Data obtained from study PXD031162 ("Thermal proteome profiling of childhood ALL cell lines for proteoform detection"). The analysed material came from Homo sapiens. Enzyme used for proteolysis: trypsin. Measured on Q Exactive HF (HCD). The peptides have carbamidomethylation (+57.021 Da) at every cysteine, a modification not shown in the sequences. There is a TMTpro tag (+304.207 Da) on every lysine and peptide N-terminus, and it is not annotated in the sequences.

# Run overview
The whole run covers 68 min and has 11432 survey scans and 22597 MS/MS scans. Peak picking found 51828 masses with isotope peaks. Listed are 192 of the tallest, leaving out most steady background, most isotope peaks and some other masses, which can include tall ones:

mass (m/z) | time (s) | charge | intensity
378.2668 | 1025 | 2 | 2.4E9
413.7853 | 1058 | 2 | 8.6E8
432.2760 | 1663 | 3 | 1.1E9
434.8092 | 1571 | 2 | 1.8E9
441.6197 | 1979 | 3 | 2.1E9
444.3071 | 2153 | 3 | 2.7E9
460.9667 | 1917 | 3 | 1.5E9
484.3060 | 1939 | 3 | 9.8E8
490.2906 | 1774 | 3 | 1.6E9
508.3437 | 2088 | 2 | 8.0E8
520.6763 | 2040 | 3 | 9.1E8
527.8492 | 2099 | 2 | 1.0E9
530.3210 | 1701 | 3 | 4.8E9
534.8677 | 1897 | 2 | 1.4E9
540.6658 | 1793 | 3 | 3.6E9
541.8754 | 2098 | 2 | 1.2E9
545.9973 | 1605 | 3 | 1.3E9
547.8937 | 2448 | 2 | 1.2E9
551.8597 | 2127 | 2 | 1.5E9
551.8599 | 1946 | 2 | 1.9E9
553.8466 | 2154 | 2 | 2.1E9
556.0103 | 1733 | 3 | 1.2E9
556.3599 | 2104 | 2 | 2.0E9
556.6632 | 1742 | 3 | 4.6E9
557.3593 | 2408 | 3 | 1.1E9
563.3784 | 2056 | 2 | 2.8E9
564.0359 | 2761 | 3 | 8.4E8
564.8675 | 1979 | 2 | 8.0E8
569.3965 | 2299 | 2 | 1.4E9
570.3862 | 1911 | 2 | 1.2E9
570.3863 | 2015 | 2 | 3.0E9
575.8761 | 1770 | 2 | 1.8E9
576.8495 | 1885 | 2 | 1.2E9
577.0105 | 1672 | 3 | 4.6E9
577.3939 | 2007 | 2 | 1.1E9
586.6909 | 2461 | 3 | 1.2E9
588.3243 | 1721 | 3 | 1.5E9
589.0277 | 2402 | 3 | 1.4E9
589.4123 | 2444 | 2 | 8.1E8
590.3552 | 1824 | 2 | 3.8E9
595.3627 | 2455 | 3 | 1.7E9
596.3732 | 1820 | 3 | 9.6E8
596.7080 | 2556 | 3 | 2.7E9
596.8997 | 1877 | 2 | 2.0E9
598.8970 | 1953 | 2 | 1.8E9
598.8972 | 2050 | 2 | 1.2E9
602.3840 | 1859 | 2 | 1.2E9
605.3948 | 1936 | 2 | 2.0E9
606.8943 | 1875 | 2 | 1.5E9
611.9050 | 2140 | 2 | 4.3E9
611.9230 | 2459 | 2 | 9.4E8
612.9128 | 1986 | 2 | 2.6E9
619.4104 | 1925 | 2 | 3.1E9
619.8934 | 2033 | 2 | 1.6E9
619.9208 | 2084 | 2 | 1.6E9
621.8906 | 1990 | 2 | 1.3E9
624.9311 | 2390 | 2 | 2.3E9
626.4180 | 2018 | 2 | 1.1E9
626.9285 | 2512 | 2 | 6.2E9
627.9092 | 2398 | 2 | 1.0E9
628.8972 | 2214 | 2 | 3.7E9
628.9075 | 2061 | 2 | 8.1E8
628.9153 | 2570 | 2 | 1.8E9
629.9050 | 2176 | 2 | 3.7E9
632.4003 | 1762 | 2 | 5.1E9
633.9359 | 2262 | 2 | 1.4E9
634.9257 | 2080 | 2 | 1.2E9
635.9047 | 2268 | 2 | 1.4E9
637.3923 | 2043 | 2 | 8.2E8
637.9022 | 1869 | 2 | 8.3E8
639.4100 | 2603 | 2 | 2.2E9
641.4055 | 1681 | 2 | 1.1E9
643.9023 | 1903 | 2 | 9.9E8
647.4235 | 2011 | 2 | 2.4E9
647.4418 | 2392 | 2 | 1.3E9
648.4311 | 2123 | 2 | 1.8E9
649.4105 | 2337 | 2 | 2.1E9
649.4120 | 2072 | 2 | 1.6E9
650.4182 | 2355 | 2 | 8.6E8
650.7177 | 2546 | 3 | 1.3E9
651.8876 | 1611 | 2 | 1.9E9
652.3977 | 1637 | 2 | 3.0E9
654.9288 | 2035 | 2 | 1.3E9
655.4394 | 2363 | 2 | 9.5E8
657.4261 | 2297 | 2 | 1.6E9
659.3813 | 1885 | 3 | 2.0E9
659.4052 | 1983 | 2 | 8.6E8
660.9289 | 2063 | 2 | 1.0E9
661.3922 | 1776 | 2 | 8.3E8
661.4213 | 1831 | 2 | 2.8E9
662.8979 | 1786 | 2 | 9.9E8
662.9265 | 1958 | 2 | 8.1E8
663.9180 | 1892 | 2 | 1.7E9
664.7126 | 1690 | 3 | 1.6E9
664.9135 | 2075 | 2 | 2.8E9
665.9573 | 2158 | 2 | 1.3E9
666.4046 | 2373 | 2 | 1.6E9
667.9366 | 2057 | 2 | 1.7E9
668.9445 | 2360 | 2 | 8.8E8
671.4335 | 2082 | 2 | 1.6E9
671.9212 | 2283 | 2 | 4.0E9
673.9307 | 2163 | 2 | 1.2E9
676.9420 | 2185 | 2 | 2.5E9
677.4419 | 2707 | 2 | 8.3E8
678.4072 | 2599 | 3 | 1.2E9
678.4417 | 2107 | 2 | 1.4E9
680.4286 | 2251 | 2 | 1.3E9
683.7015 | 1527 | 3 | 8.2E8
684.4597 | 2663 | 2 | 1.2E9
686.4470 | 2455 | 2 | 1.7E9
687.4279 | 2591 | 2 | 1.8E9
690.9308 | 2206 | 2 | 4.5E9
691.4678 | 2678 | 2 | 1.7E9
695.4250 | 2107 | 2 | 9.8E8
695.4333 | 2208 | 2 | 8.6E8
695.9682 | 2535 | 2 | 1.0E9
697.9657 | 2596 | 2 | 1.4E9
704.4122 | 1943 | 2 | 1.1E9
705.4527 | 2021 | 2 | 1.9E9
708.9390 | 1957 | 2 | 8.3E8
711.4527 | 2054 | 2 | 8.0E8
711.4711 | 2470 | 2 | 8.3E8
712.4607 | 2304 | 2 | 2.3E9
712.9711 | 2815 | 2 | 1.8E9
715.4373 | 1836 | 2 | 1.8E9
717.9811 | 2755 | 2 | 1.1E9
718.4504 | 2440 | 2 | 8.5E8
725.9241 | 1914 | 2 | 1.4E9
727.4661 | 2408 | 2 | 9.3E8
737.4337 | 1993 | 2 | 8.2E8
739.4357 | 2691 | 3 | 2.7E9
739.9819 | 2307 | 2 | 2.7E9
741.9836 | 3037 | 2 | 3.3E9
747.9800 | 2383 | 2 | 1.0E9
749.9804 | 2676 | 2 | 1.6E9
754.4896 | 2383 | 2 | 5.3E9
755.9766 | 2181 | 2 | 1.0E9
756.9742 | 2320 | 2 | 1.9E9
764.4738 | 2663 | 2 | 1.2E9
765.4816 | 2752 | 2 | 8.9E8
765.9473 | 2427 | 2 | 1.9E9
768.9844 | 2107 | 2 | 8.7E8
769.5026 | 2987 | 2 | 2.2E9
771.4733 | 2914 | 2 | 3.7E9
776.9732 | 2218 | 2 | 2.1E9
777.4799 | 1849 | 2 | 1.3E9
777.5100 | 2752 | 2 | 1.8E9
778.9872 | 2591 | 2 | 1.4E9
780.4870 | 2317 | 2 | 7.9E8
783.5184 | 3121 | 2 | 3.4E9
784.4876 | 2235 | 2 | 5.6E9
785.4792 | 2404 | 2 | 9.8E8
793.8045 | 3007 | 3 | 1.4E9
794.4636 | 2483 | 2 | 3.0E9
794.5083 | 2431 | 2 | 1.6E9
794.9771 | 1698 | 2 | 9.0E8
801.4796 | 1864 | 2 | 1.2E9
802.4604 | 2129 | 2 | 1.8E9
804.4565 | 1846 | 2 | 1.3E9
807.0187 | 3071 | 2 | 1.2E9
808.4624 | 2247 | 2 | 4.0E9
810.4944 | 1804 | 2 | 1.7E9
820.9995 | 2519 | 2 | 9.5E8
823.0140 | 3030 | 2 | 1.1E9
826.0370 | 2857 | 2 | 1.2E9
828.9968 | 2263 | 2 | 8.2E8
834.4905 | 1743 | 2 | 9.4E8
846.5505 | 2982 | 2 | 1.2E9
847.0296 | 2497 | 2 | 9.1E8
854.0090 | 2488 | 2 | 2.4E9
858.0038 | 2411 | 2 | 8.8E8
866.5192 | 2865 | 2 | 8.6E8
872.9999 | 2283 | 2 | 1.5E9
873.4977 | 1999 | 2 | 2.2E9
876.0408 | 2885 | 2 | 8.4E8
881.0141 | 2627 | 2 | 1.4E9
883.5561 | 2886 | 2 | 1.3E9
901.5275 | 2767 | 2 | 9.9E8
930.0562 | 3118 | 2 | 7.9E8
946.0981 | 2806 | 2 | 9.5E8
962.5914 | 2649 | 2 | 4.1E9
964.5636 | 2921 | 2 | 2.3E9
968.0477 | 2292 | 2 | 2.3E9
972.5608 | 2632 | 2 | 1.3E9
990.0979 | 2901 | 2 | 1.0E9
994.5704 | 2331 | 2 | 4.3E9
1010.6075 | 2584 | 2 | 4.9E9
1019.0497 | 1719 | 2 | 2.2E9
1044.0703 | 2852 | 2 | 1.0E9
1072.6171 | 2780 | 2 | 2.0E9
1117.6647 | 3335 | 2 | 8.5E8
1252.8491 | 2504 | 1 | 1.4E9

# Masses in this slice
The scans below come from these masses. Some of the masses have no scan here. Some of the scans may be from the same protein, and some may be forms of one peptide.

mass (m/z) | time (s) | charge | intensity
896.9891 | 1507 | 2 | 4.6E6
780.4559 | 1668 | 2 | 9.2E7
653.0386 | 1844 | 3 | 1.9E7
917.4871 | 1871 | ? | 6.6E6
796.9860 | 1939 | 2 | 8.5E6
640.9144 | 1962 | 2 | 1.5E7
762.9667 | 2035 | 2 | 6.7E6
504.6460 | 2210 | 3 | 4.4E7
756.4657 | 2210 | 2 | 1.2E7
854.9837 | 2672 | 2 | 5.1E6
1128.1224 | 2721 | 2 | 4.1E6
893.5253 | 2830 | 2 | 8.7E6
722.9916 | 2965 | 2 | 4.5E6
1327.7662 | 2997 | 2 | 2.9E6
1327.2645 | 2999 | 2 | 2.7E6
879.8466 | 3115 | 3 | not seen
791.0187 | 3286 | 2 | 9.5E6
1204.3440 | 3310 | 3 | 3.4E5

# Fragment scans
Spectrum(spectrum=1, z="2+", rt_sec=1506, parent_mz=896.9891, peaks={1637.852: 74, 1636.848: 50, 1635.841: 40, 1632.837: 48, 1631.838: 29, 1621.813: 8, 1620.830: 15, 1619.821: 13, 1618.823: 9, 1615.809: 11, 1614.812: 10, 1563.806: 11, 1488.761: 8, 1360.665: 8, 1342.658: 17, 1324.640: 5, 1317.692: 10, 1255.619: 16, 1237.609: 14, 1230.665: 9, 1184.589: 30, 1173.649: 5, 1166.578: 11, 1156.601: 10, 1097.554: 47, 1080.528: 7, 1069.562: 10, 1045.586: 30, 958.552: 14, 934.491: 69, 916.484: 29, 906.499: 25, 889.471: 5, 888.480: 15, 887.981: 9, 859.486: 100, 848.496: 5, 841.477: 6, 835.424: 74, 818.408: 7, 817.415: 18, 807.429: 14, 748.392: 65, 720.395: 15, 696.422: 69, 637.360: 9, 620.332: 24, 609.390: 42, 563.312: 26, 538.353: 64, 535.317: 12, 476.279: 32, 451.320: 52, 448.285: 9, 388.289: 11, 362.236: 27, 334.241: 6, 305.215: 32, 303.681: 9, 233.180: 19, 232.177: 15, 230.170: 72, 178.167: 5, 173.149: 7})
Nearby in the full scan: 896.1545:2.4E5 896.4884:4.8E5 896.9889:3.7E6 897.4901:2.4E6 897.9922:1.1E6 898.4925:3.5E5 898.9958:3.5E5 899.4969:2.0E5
Assignment: GNSGQSVYSASK - 99%
From: 3-oxoacyl-[acyl-carrier-protein] reductase (CBR4, Q8N4T8)
Interpreted peaks: 859.49 y5, 835.42 b6, 934.49 b7, 696.42 y4, 748.39 b5, 538.35 y2, 451.32 y1, 1097.55 b8, 609.39 y3, 305.22 cleaved tag, 476.28 b2, 1045.59 y7, 1184.59 b9, 916.48 b7-H2O, 362.24 b1, 563.31 b3, 906.50 a7, 620.33 b4, 817.42 b6-H2O, 1342.66 b11, 1255.62 b10, 888.48 precursor-NH3(2+), 720.40 a5, 958.55 y6, 1237.61 b10-H2O, 807.43 a6, 535.32 a3, 1166.58 b9-H2O, 1317.69 y10, 1069.56 a8, 1230.67 y9, 448.29 a2, 887.98 precursor-H2O(2+), 1080.53 b8-NH3, 334.24 a1, 841.48 y5-H2O, 1324.64 b11-H2O, 1173.65 y8

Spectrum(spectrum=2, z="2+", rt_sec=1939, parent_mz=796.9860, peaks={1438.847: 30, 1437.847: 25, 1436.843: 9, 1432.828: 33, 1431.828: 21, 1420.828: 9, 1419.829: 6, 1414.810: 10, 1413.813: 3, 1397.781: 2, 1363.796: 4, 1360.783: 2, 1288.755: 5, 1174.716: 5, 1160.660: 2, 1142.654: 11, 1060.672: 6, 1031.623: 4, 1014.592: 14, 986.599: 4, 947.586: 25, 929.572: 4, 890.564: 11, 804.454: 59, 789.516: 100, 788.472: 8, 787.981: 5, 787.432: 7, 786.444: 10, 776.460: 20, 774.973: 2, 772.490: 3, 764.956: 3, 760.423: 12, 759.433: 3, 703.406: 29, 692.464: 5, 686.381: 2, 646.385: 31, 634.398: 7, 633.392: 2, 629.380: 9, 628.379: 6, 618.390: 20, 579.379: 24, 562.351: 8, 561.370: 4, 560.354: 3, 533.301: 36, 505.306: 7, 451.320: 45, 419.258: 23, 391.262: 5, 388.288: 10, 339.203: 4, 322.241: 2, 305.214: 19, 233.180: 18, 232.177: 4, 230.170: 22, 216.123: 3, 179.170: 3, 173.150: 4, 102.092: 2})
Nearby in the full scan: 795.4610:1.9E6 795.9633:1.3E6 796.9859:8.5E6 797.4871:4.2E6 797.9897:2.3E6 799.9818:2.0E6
Assignment: NNLGTPLQK - 99%
From: G patch domain-containing protein 8 (GPATCH8, Q9UKJ3)
Interpreted peaks: 789.52 y4, 804.45 b5, 451.32 y1, 533.30 b2, 646.39 b3, 703.41 b4, 947.59 y6, 579.38 y2, 419.26 b1, 618.39 a3, 776.46 a5, 305.21 cleaved tag, 1014.59 b7, 890.56 y5, 1142.65 b8, 786.44 b5-H2O, 562.35 y2-NH3, 788.47 precursor-NH3(2+), 787.43 b5-NH3, 505.31 a2, 1060.67 y7, 628.38 b3-H2O, 787.98 precursor-H2O(2+), 1174.72 y8, 692.46 y3, 391.26 a1, 986.60 a7, 339.20 int. PLQ, 561.37 y2-H2O, 929.57 y6-H2O, 772.49 y4-NH3, 686.38 b4-NH3

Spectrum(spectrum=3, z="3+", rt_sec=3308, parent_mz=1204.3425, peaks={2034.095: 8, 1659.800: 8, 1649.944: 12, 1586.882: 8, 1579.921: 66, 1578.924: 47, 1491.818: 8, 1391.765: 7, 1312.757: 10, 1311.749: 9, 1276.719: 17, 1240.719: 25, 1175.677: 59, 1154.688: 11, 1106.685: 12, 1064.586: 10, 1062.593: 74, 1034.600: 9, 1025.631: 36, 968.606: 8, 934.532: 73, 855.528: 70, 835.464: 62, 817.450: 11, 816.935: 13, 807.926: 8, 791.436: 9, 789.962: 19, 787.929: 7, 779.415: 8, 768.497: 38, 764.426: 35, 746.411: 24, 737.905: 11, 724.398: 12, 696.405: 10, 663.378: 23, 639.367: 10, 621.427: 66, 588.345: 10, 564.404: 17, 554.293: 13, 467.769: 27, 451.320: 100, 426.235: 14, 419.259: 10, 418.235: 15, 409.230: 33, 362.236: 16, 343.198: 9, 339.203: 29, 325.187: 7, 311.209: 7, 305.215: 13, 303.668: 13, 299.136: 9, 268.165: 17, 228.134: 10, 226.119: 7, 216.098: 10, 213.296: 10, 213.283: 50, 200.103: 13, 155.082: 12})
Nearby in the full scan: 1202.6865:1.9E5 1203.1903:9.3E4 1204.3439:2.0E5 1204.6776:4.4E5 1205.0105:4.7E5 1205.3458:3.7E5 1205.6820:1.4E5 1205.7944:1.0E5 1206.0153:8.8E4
Assignment: GGPFTAVQITNTTGLAQAPGLASQGISFGIK - 99%
From: G patch domain-containing protein 8 (GPATCH8, Q9UKJ3)
Interpreted peaks: 451.32 y1, 1062.59 b8, 934.53 b7, 855.53 y5, 1579.92 y13 13C, 621.43 y3, 835.46 b6, 1175.68 b9, 1578.92 y13, 768.50 y4, 1025.63 y7, 764.43 b5, 339.20 int. APGL, 1240.72 y9, 746.41 b5-H2O, 663.38 b4, 789.96 y13(2+), 1276.72 b10, 268.17 int. PGL, 564.40 y2, 362.24 b1, 426.24 int. PGLAS, 200.10 int. AQ, 305.22 cleaved tag, 554.29 int. PGLASQ, 1649.94 y14, 155.08 int. GP, 817.45 b6-H2O, 1312.76 y10 13C, 216.10 int. TN, 419.26 b2, 228.13 int. VQ, 1034.60 a8, 1311.75 y10, 343.20 int. QIT, 968.61 y6, 1491.82 b12, 226.12 int. APG, 325.19 int. QIT-H2O

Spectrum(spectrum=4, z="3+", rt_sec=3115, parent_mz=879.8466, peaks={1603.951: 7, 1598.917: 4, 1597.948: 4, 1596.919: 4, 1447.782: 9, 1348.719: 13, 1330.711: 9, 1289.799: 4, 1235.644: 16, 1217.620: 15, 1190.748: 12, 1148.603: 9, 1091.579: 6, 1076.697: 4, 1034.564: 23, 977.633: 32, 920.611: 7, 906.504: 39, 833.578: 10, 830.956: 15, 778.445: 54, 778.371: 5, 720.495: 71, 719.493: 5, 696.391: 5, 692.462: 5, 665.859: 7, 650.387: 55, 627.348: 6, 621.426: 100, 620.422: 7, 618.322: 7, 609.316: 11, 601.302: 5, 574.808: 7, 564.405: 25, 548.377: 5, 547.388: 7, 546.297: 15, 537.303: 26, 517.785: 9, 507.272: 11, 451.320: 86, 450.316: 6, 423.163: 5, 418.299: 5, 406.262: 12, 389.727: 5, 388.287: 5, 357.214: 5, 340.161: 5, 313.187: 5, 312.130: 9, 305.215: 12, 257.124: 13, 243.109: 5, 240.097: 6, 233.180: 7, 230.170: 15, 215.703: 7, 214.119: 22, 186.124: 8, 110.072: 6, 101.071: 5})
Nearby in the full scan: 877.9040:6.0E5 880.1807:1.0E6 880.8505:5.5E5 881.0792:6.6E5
Assignment: TMIQQQGGSIVNVGSIVGLK - 99%
From: 3-oxoacyl-[acyl-carrier-protein] reductase (CBR4, Q8N4T8)
Interpreted peaks: 621.43 y3, 451.32 y1, 720.50 y4, 650.39 b3, 778.45 b4, 906.50 b5, 977.63 y7, 537.30 b2, 564.41 y2, 1034.56 b6, 214.12 int. VN, 1235.64 b9, 1217.62 b9-H2O, 1348.72 b10, 257.12 int. QQ, 305.22 cleaved tag, 406.26 b1, 1190.75 y9, 833.58 y5, 1148.60 b8, 1447.78 b11, 1330.71 b10-H2O, 186.12 int. VN-CO, 920.61 y6, 1091.58 b7, 357.21 int. GSIV, 243.11 int. QGG, 101.07 imm Q, 313.19 int. VNV, 1076.70 y8

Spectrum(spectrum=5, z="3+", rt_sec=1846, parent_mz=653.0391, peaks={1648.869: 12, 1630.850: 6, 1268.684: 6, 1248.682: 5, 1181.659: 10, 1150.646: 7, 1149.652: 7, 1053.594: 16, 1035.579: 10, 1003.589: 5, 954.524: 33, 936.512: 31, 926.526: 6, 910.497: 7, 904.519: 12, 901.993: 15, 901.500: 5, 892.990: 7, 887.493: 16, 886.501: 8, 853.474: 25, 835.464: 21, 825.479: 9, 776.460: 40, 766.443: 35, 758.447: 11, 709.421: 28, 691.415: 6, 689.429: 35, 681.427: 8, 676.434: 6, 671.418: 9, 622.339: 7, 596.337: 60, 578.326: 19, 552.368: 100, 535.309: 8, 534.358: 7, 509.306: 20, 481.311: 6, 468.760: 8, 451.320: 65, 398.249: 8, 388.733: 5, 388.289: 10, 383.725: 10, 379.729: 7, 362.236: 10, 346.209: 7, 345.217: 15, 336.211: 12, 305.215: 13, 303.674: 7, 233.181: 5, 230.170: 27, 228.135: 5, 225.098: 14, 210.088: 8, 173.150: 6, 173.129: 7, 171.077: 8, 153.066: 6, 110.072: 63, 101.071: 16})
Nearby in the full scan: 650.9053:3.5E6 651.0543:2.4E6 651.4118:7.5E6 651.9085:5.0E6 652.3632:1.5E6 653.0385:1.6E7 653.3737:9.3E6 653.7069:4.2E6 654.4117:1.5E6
Assignment: GFSLGSTVQSHTK - 99%
From: Guanylate-binding protein 1 (GBP1, P32455)
Interpreted peaks: 552.37 y2, 451.32 y1, 110.07 imm H, 596.34 b3, 776.46 y4, 766.44 b5, 689.43 y3, 954.52 b7, 936.51 b7-H2O, 709.42 b4, 853.47 b6, 835.46 b6-H2O, 509.31 b2, 578.33 b3-H2O, 1053.59 b8, 101.07 imm Q, 887.49 y5-NH3, 345.22 y3(2+), 225.10 int. SH, 305.22 cleaved tag, 336.21 y3-H2O(2+), 904.52 y5, 758.45 y4-H2O, 1181.66 b9, 362.24 b1, 1035.58 b8-H2O, 671.42 y3-H2O, 825.48 a6, 886.50 y5-H2O, 681.43 a4, 379.73 y4-H2O(2+), 534.36 y2-H2O, 926.53 a7, 691.42 b4-H2O, 1268.68 b10, 481.31 a2, 228.14 int. VQ, 1248.68 y9, 388.73 y4(2+), 1003.59 y6

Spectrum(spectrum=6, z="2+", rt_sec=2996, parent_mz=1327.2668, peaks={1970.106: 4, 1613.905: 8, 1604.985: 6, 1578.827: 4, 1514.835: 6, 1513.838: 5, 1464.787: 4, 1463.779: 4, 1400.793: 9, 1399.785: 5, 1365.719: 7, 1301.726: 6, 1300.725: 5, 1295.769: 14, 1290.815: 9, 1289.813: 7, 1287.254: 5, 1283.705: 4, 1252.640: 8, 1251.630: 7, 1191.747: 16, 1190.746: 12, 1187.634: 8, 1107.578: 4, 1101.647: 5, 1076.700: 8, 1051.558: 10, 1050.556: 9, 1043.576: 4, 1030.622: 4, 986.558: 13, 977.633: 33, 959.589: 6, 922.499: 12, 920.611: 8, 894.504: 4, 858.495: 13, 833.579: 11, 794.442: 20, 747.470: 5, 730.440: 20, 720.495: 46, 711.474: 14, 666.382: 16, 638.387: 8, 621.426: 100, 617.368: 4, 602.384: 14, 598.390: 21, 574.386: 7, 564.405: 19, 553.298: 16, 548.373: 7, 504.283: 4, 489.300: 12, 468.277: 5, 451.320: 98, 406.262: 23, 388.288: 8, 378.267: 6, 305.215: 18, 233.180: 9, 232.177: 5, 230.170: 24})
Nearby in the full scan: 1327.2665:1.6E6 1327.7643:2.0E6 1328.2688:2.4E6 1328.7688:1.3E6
Compared with scan 4, this peptide measures about 16.00 Da heavier. The peaks in common include scan 4's y2, y3, y4, y5, y6, y7, y8 and y9. Moved by the same mass: scan 4's b2 to 553.30, b3 to 666.38, b4 to 794.44, b5 to 922.50, b6 to 1050.56.
Assignment: TM[Oxidation]IQQQGGSIVNVGSIVGLK - 99%
From: 3-oxoacyl-[acyl-carrier-protein] reductase (CBR4, Q8N4T8)
Interpreted peaks: 621.43 y3, 451.32 y1, 720.50 y4, 977.63 y7, 406.26 b1, 794.44 b4, 730.44 b4-CH4SO, 564.41 y2, 305.22 cleaved tag, 1191.75 y9 13C, 553.30 b2, 666.38 b3, 602.38 b3-CH4SO, 986.56 b6-CH4SO, 858.50 b5-CH4SO, 489.30 b2-CH4SO, 1190.75 y9, 922.50 b5, 833.58 y5, 1051.56 b6 13C, 1050.56 b6, 1290.82 y10 13C, 1076.70 y8, 920.61 y6, 638.39 a3, 1252.64 b9 13C, 1187.63 b9-CH4SO, 1289.81 y10, 1251.63 b9, 378.27 a1, 1514.84 b12-CH4SO 13C, 1301.73 b10-CH4SO 13C, 1300.73 b10-CH4SO, 1513.84 b12-CH4SO, 1399.79 b11-CH4SO, 1107.58 b7, 894.50 a5, 1464.79 b11 13C, 1463.78 b11, 1043.58 b7-CH4SO

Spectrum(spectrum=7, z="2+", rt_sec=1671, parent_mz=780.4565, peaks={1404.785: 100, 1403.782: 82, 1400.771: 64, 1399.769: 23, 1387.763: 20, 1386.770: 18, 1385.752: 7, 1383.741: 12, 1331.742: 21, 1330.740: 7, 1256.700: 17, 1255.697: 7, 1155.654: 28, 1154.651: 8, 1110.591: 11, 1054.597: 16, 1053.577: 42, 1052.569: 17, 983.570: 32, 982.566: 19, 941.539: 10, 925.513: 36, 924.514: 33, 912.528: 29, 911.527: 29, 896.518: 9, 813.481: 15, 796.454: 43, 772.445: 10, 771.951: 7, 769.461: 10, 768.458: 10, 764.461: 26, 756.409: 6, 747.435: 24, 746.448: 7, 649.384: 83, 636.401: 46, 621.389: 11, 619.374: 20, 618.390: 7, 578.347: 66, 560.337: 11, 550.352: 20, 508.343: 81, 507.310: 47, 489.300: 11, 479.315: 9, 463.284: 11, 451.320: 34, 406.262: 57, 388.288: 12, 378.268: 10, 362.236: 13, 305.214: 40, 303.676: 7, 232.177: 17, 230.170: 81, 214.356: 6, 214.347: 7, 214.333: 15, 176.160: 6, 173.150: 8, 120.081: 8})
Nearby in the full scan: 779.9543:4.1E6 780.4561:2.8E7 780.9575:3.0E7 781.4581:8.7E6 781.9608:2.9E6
Assignment: TTAAFQQGK - 99%
From: U1 small nuclear ribonucleoprotein C (SNRPC, P09234)
Interpreted peaks: 649.38 b4, 508.34 y2, 578.35 b3, 406.26 b1, 507.31 b2, 636.40 y3, 796.45 b5, 305.21 cleaved tag, 925.51 b6 13C, 451.32 y1, 924.51 b6, 912.53 y5 13C, 911.53 y5, 764.46 y4, 747.44 y4-NH3, 619.37 y3-NH3, 550.35 a3, 982.57 y6, 1052.57 b7, 489.30 b2-H2O, 560.34 b3-H2O, 621.39 a4, 378.27 a1, 768.46 a5, 479.32 a2, 896.52 a6, 1154.65 y8, 120.08 imm F, 618.39 y3-H2O, 746.45 y4-H2O

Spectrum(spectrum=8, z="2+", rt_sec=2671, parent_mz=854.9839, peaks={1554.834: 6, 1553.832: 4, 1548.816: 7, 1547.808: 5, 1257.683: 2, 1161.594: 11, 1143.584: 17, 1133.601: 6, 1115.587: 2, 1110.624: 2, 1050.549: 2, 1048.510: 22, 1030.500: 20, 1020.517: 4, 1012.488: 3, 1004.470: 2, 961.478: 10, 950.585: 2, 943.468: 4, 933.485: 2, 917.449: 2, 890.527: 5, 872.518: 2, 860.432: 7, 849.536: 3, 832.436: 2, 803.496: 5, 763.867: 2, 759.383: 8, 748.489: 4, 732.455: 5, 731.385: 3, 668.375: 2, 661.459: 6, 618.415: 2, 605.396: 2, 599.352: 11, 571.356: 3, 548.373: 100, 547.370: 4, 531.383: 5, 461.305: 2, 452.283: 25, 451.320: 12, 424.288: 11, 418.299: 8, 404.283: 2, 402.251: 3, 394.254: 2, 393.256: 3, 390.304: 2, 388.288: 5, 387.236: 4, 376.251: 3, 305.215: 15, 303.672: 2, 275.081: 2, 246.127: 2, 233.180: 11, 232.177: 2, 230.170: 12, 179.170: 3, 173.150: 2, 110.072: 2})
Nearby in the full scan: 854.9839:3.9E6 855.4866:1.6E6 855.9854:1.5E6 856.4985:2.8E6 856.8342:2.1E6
Assignment: FFCTTSIPK - 99%
From: C2 domain-containing protein 5 (C2CD5, Q86YS7)
Interpreted peaks: 548.37 y2, 452.28 b1, 1048.51 b6, 1030.50 b6-H2O, 1143.58 b7-H2O, 305.22 cleaved tag, 451.32 y1, 599.35 b2, 424.29 a1, 1161.59 b7, 961.48 b5, 759.38 b3, 860.43 b4, 661.46 y3, 1133.60 a7, 1020.52 a6, 748.49 y4, 943.47 b5-H2O, 731.39 a3, 849.54 y5, 571.36 a2, 950.59 y6, 832.44 a4, 1110.62 y7, 933.49 a5, 1257.68 y8

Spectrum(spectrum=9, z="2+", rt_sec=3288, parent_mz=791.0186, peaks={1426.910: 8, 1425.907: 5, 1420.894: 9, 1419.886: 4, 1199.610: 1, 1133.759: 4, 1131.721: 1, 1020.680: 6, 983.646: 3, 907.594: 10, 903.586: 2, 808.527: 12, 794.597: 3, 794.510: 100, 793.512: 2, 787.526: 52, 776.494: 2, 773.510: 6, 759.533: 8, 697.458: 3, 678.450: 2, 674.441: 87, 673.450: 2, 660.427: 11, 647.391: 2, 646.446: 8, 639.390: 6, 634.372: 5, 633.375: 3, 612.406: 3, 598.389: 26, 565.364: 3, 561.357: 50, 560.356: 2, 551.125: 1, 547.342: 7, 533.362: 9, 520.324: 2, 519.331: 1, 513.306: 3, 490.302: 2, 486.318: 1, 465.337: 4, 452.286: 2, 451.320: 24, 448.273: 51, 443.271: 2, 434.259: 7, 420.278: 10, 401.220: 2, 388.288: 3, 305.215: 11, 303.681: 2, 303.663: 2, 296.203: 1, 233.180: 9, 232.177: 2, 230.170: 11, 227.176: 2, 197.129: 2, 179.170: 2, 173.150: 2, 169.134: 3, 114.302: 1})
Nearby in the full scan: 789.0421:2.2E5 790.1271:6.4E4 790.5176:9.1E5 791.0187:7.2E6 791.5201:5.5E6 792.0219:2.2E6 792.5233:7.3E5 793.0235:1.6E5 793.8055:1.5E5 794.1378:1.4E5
Assignment: E[Methyl]ILIPVFK - 90%
From: ATP-citrate synthase (ACLY, P53396)
Interpreted peaks: 794.51 y4, 674.44 b3, 787.53 b4, 448.27 b1, 561.36 b2, 598.39 y2, 451.32 y1, 305.22 cleaved tag, 420.28 a1, 907.59 y5, 533.36 a2, 759.53 a4, 646.45 a3, 1020.68 y6, 1133.76 y7, 983.65 b6, 697.46 y3, 169.13 int. PV-CO, 227.18 int. IL, 197.13 int. PV, 776.49 y4-H2O

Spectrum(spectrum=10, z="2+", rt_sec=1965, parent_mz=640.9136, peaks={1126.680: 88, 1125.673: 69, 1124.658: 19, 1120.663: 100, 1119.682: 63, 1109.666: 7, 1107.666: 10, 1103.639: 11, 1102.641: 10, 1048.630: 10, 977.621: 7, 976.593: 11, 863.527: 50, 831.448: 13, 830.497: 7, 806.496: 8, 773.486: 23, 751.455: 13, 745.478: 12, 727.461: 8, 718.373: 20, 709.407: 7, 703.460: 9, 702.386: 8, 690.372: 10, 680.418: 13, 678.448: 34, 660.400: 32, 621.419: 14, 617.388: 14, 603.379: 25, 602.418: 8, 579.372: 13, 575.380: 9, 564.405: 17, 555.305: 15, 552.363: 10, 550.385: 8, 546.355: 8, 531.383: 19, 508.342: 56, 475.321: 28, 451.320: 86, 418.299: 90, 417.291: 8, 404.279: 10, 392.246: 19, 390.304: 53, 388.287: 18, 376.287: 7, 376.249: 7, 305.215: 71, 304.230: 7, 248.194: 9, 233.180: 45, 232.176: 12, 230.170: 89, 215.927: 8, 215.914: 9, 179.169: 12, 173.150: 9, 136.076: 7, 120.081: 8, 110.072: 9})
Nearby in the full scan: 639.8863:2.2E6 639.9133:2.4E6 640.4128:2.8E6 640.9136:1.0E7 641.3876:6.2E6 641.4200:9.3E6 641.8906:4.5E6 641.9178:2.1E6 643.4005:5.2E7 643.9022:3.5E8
Assignment: LGQGLGK - 95%
From: G patch domain-containing protein 8 (GPATCH8, Q9UKJ3) (or a close relative)
Interpreted peaks: 418.30 b1, 451.32 y1, 305.22 cleaved tag, 508.34 y2, 390.30 a1, 863.53 y6, 678.45 y4, 660.40 b4, 475.32 b2, 603.38 b3, 773.49 b5, 575.38 a3

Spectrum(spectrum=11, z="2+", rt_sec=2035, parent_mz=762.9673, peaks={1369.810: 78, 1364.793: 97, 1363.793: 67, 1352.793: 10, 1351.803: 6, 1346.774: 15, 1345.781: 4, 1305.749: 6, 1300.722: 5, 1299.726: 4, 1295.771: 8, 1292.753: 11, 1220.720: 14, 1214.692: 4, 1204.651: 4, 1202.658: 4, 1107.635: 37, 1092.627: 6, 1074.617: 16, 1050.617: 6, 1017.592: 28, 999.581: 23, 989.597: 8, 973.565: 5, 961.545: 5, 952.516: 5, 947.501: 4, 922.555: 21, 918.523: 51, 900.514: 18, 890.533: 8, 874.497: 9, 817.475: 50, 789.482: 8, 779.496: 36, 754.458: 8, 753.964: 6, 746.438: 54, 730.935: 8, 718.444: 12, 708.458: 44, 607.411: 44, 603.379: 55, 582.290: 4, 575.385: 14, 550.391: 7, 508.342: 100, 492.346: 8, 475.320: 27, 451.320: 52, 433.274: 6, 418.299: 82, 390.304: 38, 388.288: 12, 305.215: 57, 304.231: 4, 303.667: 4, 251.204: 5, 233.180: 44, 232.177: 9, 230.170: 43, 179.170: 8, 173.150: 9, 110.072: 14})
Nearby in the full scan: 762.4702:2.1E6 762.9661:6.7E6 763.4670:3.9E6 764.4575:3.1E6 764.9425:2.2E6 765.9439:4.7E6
Assignment: LGQE[Methyl]ATVGK - 90%
From: ATP-citrate synthase (ACLY, P53396)
Interpreted peaks: 508.34 y2, 418.30 b1, 305.22 cleaved tag, 603.38 b3, 746.44 b4, 451.32 y1, 918.52 b6, 817.48 b5, 708.46 y4, 607.41 y3, 390.30 a1, 1107.64 y8, 779.50 y5, 1017.59 b7, 475.32 b2, 999.58 b7-H2O, 922.56 y6, 900.51 b6-H2O, 1074.62 b8, 575.39 a3, 718.44 a4, 890.53 a6, 989.60 a7, 754.46 precursor-NH3(2+), 789.48 a5, 1050.62 y7, 753.96 precursor-H2O(2+)

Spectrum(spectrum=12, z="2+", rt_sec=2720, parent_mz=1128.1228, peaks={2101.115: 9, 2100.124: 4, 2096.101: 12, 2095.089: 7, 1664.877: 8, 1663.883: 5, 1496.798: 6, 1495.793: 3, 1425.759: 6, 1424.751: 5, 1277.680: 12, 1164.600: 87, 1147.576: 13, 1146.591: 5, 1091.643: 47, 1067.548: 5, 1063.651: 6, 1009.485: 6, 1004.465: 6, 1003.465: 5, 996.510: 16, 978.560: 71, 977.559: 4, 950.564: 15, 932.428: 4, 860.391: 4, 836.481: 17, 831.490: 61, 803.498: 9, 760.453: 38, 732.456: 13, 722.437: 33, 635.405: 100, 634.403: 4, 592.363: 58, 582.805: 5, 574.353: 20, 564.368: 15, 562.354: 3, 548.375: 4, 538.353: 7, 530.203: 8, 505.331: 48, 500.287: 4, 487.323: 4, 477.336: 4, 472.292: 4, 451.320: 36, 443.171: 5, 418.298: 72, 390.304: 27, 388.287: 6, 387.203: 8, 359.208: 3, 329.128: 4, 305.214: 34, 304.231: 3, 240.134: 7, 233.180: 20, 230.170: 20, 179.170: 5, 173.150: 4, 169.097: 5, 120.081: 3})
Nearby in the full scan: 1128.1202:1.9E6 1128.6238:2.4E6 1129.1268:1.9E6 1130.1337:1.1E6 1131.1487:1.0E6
Assignment: LSSPAAFLPACNSPSK - 99%
From: C2 domain-containing protein 5 (C2CD5, Q86YS7)
Interpreted peaks: 635.41 y3, 1164.60 y8, 418.30 b1, 978.56 b7, 831.49 b6, 592.36 b3, 505.33 b2, 1091.64 b8, 760.45 b5, 451.32 y1, 305.21 cleaved tag, 722.44 y4, 390.30 a1, 574.35 b3-H2O, 836.48 y5, 996.51 y6, 564.37 a3, 950.56 a7, 1147.58 y8-NH3, 732.46 a5, 1277.68 y9, 803.50 a6, 1664.88 y13 13C, 530.20 int. PACNS, 387.20 int. PAAF, 538.35 y2, 240.13 int. PAA, 1425.76 y10 13C, 1496.80 y11 13C, 1063.65 a8, 169.10 int. PA, 1146.59 y8-H2O, 1067.55 y7, 1663.88 y13, 443.17 int. PACN, 1424.75 y10, 582.81 y8(2+), 487.32 b2-H2O, 329.13 int. PAC, 500.29 int. PAAFL, 477.34 a2, 1495.79 y11, 120.08 imm F

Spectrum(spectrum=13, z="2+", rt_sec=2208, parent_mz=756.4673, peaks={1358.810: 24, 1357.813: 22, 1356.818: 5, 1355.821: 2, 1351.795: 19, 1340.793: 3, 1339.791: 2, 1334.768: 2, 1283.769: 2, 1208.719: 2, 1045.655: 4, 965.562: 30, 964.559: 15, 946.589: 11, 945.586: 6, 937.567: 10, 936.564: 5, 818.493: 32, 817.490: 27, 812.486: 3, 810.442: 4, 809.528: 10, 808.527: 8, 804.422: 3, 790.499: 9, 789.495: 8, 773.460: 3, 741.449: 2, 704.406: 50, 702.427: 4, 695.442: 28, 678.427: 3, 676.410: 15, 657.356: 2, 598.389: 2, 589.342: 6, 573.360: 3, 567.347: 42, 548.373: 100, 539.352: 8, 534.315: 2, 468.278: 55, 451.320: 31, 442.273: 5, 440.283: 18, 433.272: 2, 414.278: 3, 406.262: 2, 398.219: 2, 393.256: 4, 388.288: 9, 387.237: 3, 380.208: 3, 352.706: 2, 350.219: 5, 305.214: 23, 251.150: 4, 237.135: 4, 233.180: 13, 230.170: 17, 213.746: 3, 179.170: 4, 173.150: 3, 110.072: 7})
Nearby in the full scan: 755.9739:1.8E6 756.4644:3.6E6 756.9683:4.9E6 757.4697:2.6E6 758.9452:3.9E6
Assignment: YVHLFPK - 99%
From: U5 small nuclear ribonucleoprotein 200 kDa helicase (SNRNP200, O75643)
Interpreted peaks: 548.37 y2, 468.28 b1, 704.41 b3, 567.35 b2, 451.32 y1, 695.44 y3, 817.49 b4, 305.21 cleaved tag, 440.28 a1, 676.41 a3, 964.56 b5, 539.35 a2, 789.50 a4, 808.53 y4, 110.07 imm H, 945.59 y5, 936.56 a5, 350.22 int. VHL, 251.15 int. HL, 237.14 int. VH, 398.22 int. HLF

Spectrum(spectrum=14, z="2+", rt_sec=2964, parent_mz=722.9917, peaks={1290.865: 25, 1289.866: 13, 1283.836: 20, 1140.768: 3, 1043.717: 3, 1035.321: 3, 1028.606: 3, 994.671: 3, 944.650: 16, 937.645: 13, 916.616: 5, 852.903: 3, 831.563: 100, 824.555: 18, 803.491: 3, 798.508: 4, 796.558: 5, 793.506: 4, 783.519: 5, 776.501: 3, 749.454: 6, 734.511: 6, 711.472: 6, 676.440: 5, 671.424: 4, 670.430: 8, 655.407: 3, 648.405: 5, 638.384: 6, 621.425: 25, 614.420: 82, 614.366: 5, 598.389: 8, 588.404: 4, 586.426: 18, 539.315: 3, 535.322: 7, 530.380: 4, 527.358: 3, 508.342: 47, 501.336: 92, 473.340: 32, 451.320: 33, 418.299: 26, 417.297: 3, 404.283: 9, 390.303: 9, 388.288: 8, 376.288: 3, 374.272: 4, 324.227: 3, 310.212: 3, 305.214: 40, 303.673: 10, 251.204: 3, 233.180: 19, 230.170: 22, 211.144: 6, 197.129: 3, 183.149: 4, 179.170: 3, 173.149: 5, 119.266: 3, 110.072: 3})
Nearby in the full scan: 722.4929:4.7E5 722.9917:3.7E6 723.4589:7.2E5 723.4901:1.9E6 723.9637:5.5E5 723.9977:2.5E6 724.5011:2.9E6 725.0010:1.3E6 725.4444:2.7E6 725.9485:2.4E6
Assignment: PVLPLIGK - 99%
From: G patch domain-containing protein 8 (GPATCH8, Q9UKJ3)
Interpreted peaks: 831.56 y5, 501.34 b2, 614.42 b3, 508.34 y2, 305.21 cleaved tag, 451.32 y1, 473.34 a2, 621.43 y3, 586.43 a3, 824.56 b5, 944.65 y6, 937.65 b6, 211.14 int. LP, 711.47 b4, 734.51 y4, 796.56 a5, 374.27 a1, 183.15 int. LP-CO, 1043.72 y7, 994.67 b7, 324.23 int. LPL, 310.21 int. VLP

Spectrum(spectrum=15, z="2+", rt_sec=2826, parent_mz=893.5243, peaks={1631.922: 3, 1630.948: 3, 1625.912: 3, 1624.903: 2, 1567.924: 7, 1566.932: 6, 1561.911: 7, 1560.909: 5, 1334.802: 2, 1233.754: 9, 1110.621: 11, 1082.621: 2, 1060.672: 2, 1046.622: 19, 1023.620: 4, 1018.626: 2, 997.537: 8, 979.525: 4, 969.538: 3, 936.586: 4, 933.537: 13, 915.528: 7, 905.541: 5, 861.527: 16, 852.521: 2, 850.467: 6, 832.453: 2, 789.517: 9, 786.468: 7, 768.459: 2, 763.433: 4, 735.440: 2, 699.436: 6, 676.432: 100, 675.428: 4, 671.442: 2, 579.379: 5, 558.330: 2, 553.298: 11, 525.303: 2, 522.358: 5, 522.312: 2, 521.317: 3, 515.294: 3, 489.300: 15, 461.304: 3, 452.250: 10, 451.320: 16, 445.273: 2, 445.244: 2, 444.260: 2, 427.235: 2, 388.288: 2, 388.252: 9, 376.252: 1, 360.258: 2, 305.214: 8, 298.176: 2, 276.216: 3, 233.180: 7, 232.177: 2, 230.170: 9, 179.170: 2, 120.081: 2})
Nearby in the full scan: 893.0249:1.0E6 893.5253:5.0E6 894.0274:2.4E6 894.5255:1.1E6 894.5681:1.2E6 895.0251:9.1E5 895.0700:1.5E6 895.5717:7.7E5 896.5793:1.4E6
Assignment: M[Oxidation]TPLSFIPGAK - 99%
From: C2 domain-containing protein 5 (C2CD5, Q86YS7)
Interpreted peaks: 676.43 y4, 1046.62 b7-CH4SO, 861.53 precursor-CH4SO(2+), 451.32 y1, 489.30 b2-CH4SO, 933.54 b6-CH4SO, 1110.62 b7, 553.30 b2, 452.25 b1, 789.52 y5, 1233.75 y9, 997.54 b6, 305.21 cleaved tag, 786.47 b5-CH4SO, 699.44 b4-CH4SO, 850.47 b5, 579.38 y3, 522.36 y2, 763.43 b4, 1023.62 y7, 979.53 b6-H2O, 936.59 y6, 969.54 a6, 1082.62 a7, 525.30 a2, 832.45 b5-H2O, 445.24 int. PLSF, 120.08 imm F, 735.44 a4, 298.18 int. PLS, 1334.80 y10, 558.33 int. PLSFI

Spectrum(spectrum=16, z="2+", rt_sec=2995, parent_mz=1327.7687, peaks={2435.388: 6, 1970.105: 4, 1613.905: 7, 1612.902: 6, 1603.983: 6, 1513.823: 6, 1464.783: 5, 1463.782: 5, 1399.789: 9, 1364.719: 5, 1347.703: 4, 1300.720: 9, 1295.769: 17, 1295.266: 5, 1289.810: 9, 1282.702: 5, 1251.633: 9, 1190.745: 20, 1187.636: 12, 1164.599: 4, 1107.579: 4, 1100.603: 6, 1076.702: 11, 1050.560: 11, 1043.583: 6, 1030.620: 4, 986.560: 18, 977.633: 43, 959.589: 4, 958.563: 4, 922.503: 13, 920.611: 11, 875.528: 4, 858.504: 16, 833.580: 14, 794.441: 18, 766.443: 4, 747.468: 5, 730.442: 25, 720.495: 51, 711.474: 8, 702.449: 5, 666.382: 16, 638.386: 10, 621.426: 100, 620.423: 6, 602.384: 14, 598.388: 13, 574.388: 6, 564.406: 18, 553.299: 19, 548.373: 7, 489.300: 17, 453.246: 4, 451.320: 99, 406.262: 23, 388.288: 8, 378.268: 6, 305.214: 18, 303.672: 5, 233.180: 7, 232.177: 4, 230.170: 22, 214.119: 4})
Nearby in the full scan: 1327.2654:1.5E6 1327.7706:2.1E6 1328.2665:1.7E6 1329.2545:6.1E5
Assignment: TM[Oxidation]IQQQGGSIVNVGSIVGLK as its M+1 isotope - 99%
From: 3-oxoacyl-[acyl-carrier-protein] reductase (CBR4, Q8N4T8)
Interpreted peaks: 621.43 y3, 451.32 y1, 720.50 y4, 977.63 y7, 730.44 b4-CH4SO, 406.26 b1, 1190.75 y9, 553.30 b2, 794.44 b4, 564.41 y2, 986.56 b6-CH4SO, 305.21 cleaved tag, 1295.77 precursor-CH4SO(2+) 13C, 489.30 b2-CH4SO, 858.50 b5-CH4SO, 666.38 b3, 602.38 b3-CH4SO, 833.58 y5, 922.50 b5, 1187.64 b9-CH4SO, 920.61 y6, 1076.70 y8, 1050.56 b6, 638.39 a3, 1289.81 y10, 1251.63 b9, 1399.79 b11-CH4SO, 1300.72 b10-CH4SO, 1613.91 b13-CH4SO 13C, 1603.98 y14, 1612.90 b13-CH4SO, 1043.58 b7-CH4SO, 1100.60 b8-CH4SO, 1513.82 b12-CH4SO, 378.27 a1, 1464.78 b11 13C, 1463.78 b11, 1295.27 precursor-CH4SO(2+), 1364.72 b10, 1164.60 b8, 1107.58 b7, 1347.70 b10-NH3, 214.12 int. VN, 766.44 a4

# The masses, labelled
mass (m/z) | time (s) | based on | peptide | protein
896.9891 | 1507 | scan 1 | GNSGQSVYSASK | CBR4
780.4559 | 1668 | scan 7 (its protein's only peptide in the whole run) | TTAAFQQGK | SNRPC (rests on one peptide)
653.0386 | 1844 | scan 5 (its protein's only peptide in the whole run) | GFSLGSTVQSHTK | GBP1 (rests on one peptide)
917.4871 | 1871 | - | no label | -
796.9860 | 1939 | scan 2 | NNLGTPLQK | GPATCH8
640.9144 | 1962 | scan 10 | LGQGLGK | GPATCH8 (or a close relative)
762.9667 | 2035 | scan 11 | LGQE[Methyl]ATVGK | ACLY
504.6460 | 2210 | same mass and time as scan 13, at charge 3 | YVHLFPK | SNRNP200
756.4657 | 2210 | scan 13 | YVHLFPK | SNRNP200
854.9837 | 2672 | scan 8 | FFCTTSIPK | C2CD5
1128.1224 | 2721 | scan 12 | LSSPAAFLPACNSPSK | C2CD5
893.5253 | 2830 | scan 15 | M[Oxidation]TPLSFIPGAK | C2CD5
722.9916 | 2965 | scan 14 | PVLPLIGK | GPATCH8
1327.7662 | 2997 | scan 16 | TM[Oxidation]IQQQGGSIVNVGSIVGLK as its M+1 isotope | CBR4
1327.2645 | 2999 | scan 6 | TM[Oxidation]IQQQGGSIVNVGSIVGLK | CBR4
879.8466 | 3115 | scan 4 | TMIQQQGGSIVNVGSIVGLK | CBR4
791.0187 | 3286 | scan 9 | E[Methyl]ILIPVFK | ACLY
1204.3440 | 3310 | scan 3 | GGPFTAVQITNTTGLAQAPGLASQGISFGIK | GPATCH8

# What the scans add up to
- Scans 1, 4, 6 and 16: 2 peptides of 3-oxoacyl-[acyl-carrier-protein] reductase (CBR4, Q8N4T8). These scans cover residues 121-152 of its 237 residues.
- Scans 2, 3, 10 and 14: 4 peptides of G patch domain-containing protein 8 (GPATCH8, Q9UKJ3). These scans cover residues 55-61, 258-297 and 1143-1150 of its 1502 residues. 1 of the peptides could also come from a close relative.
- Scans 8, 12 and 15: 3 peptides of C2 domain-containing protein 5 (C2CD5, Q86YS7). These scans cover residues 146-154, 248-263 and 877-887 of its 1000 residues.
- Scans 9 and 11: 2 peptides of ATP-citrate synthase (ACLY, P53396). These scans cover residues 89-97 and 547-554 of its 1101 residues.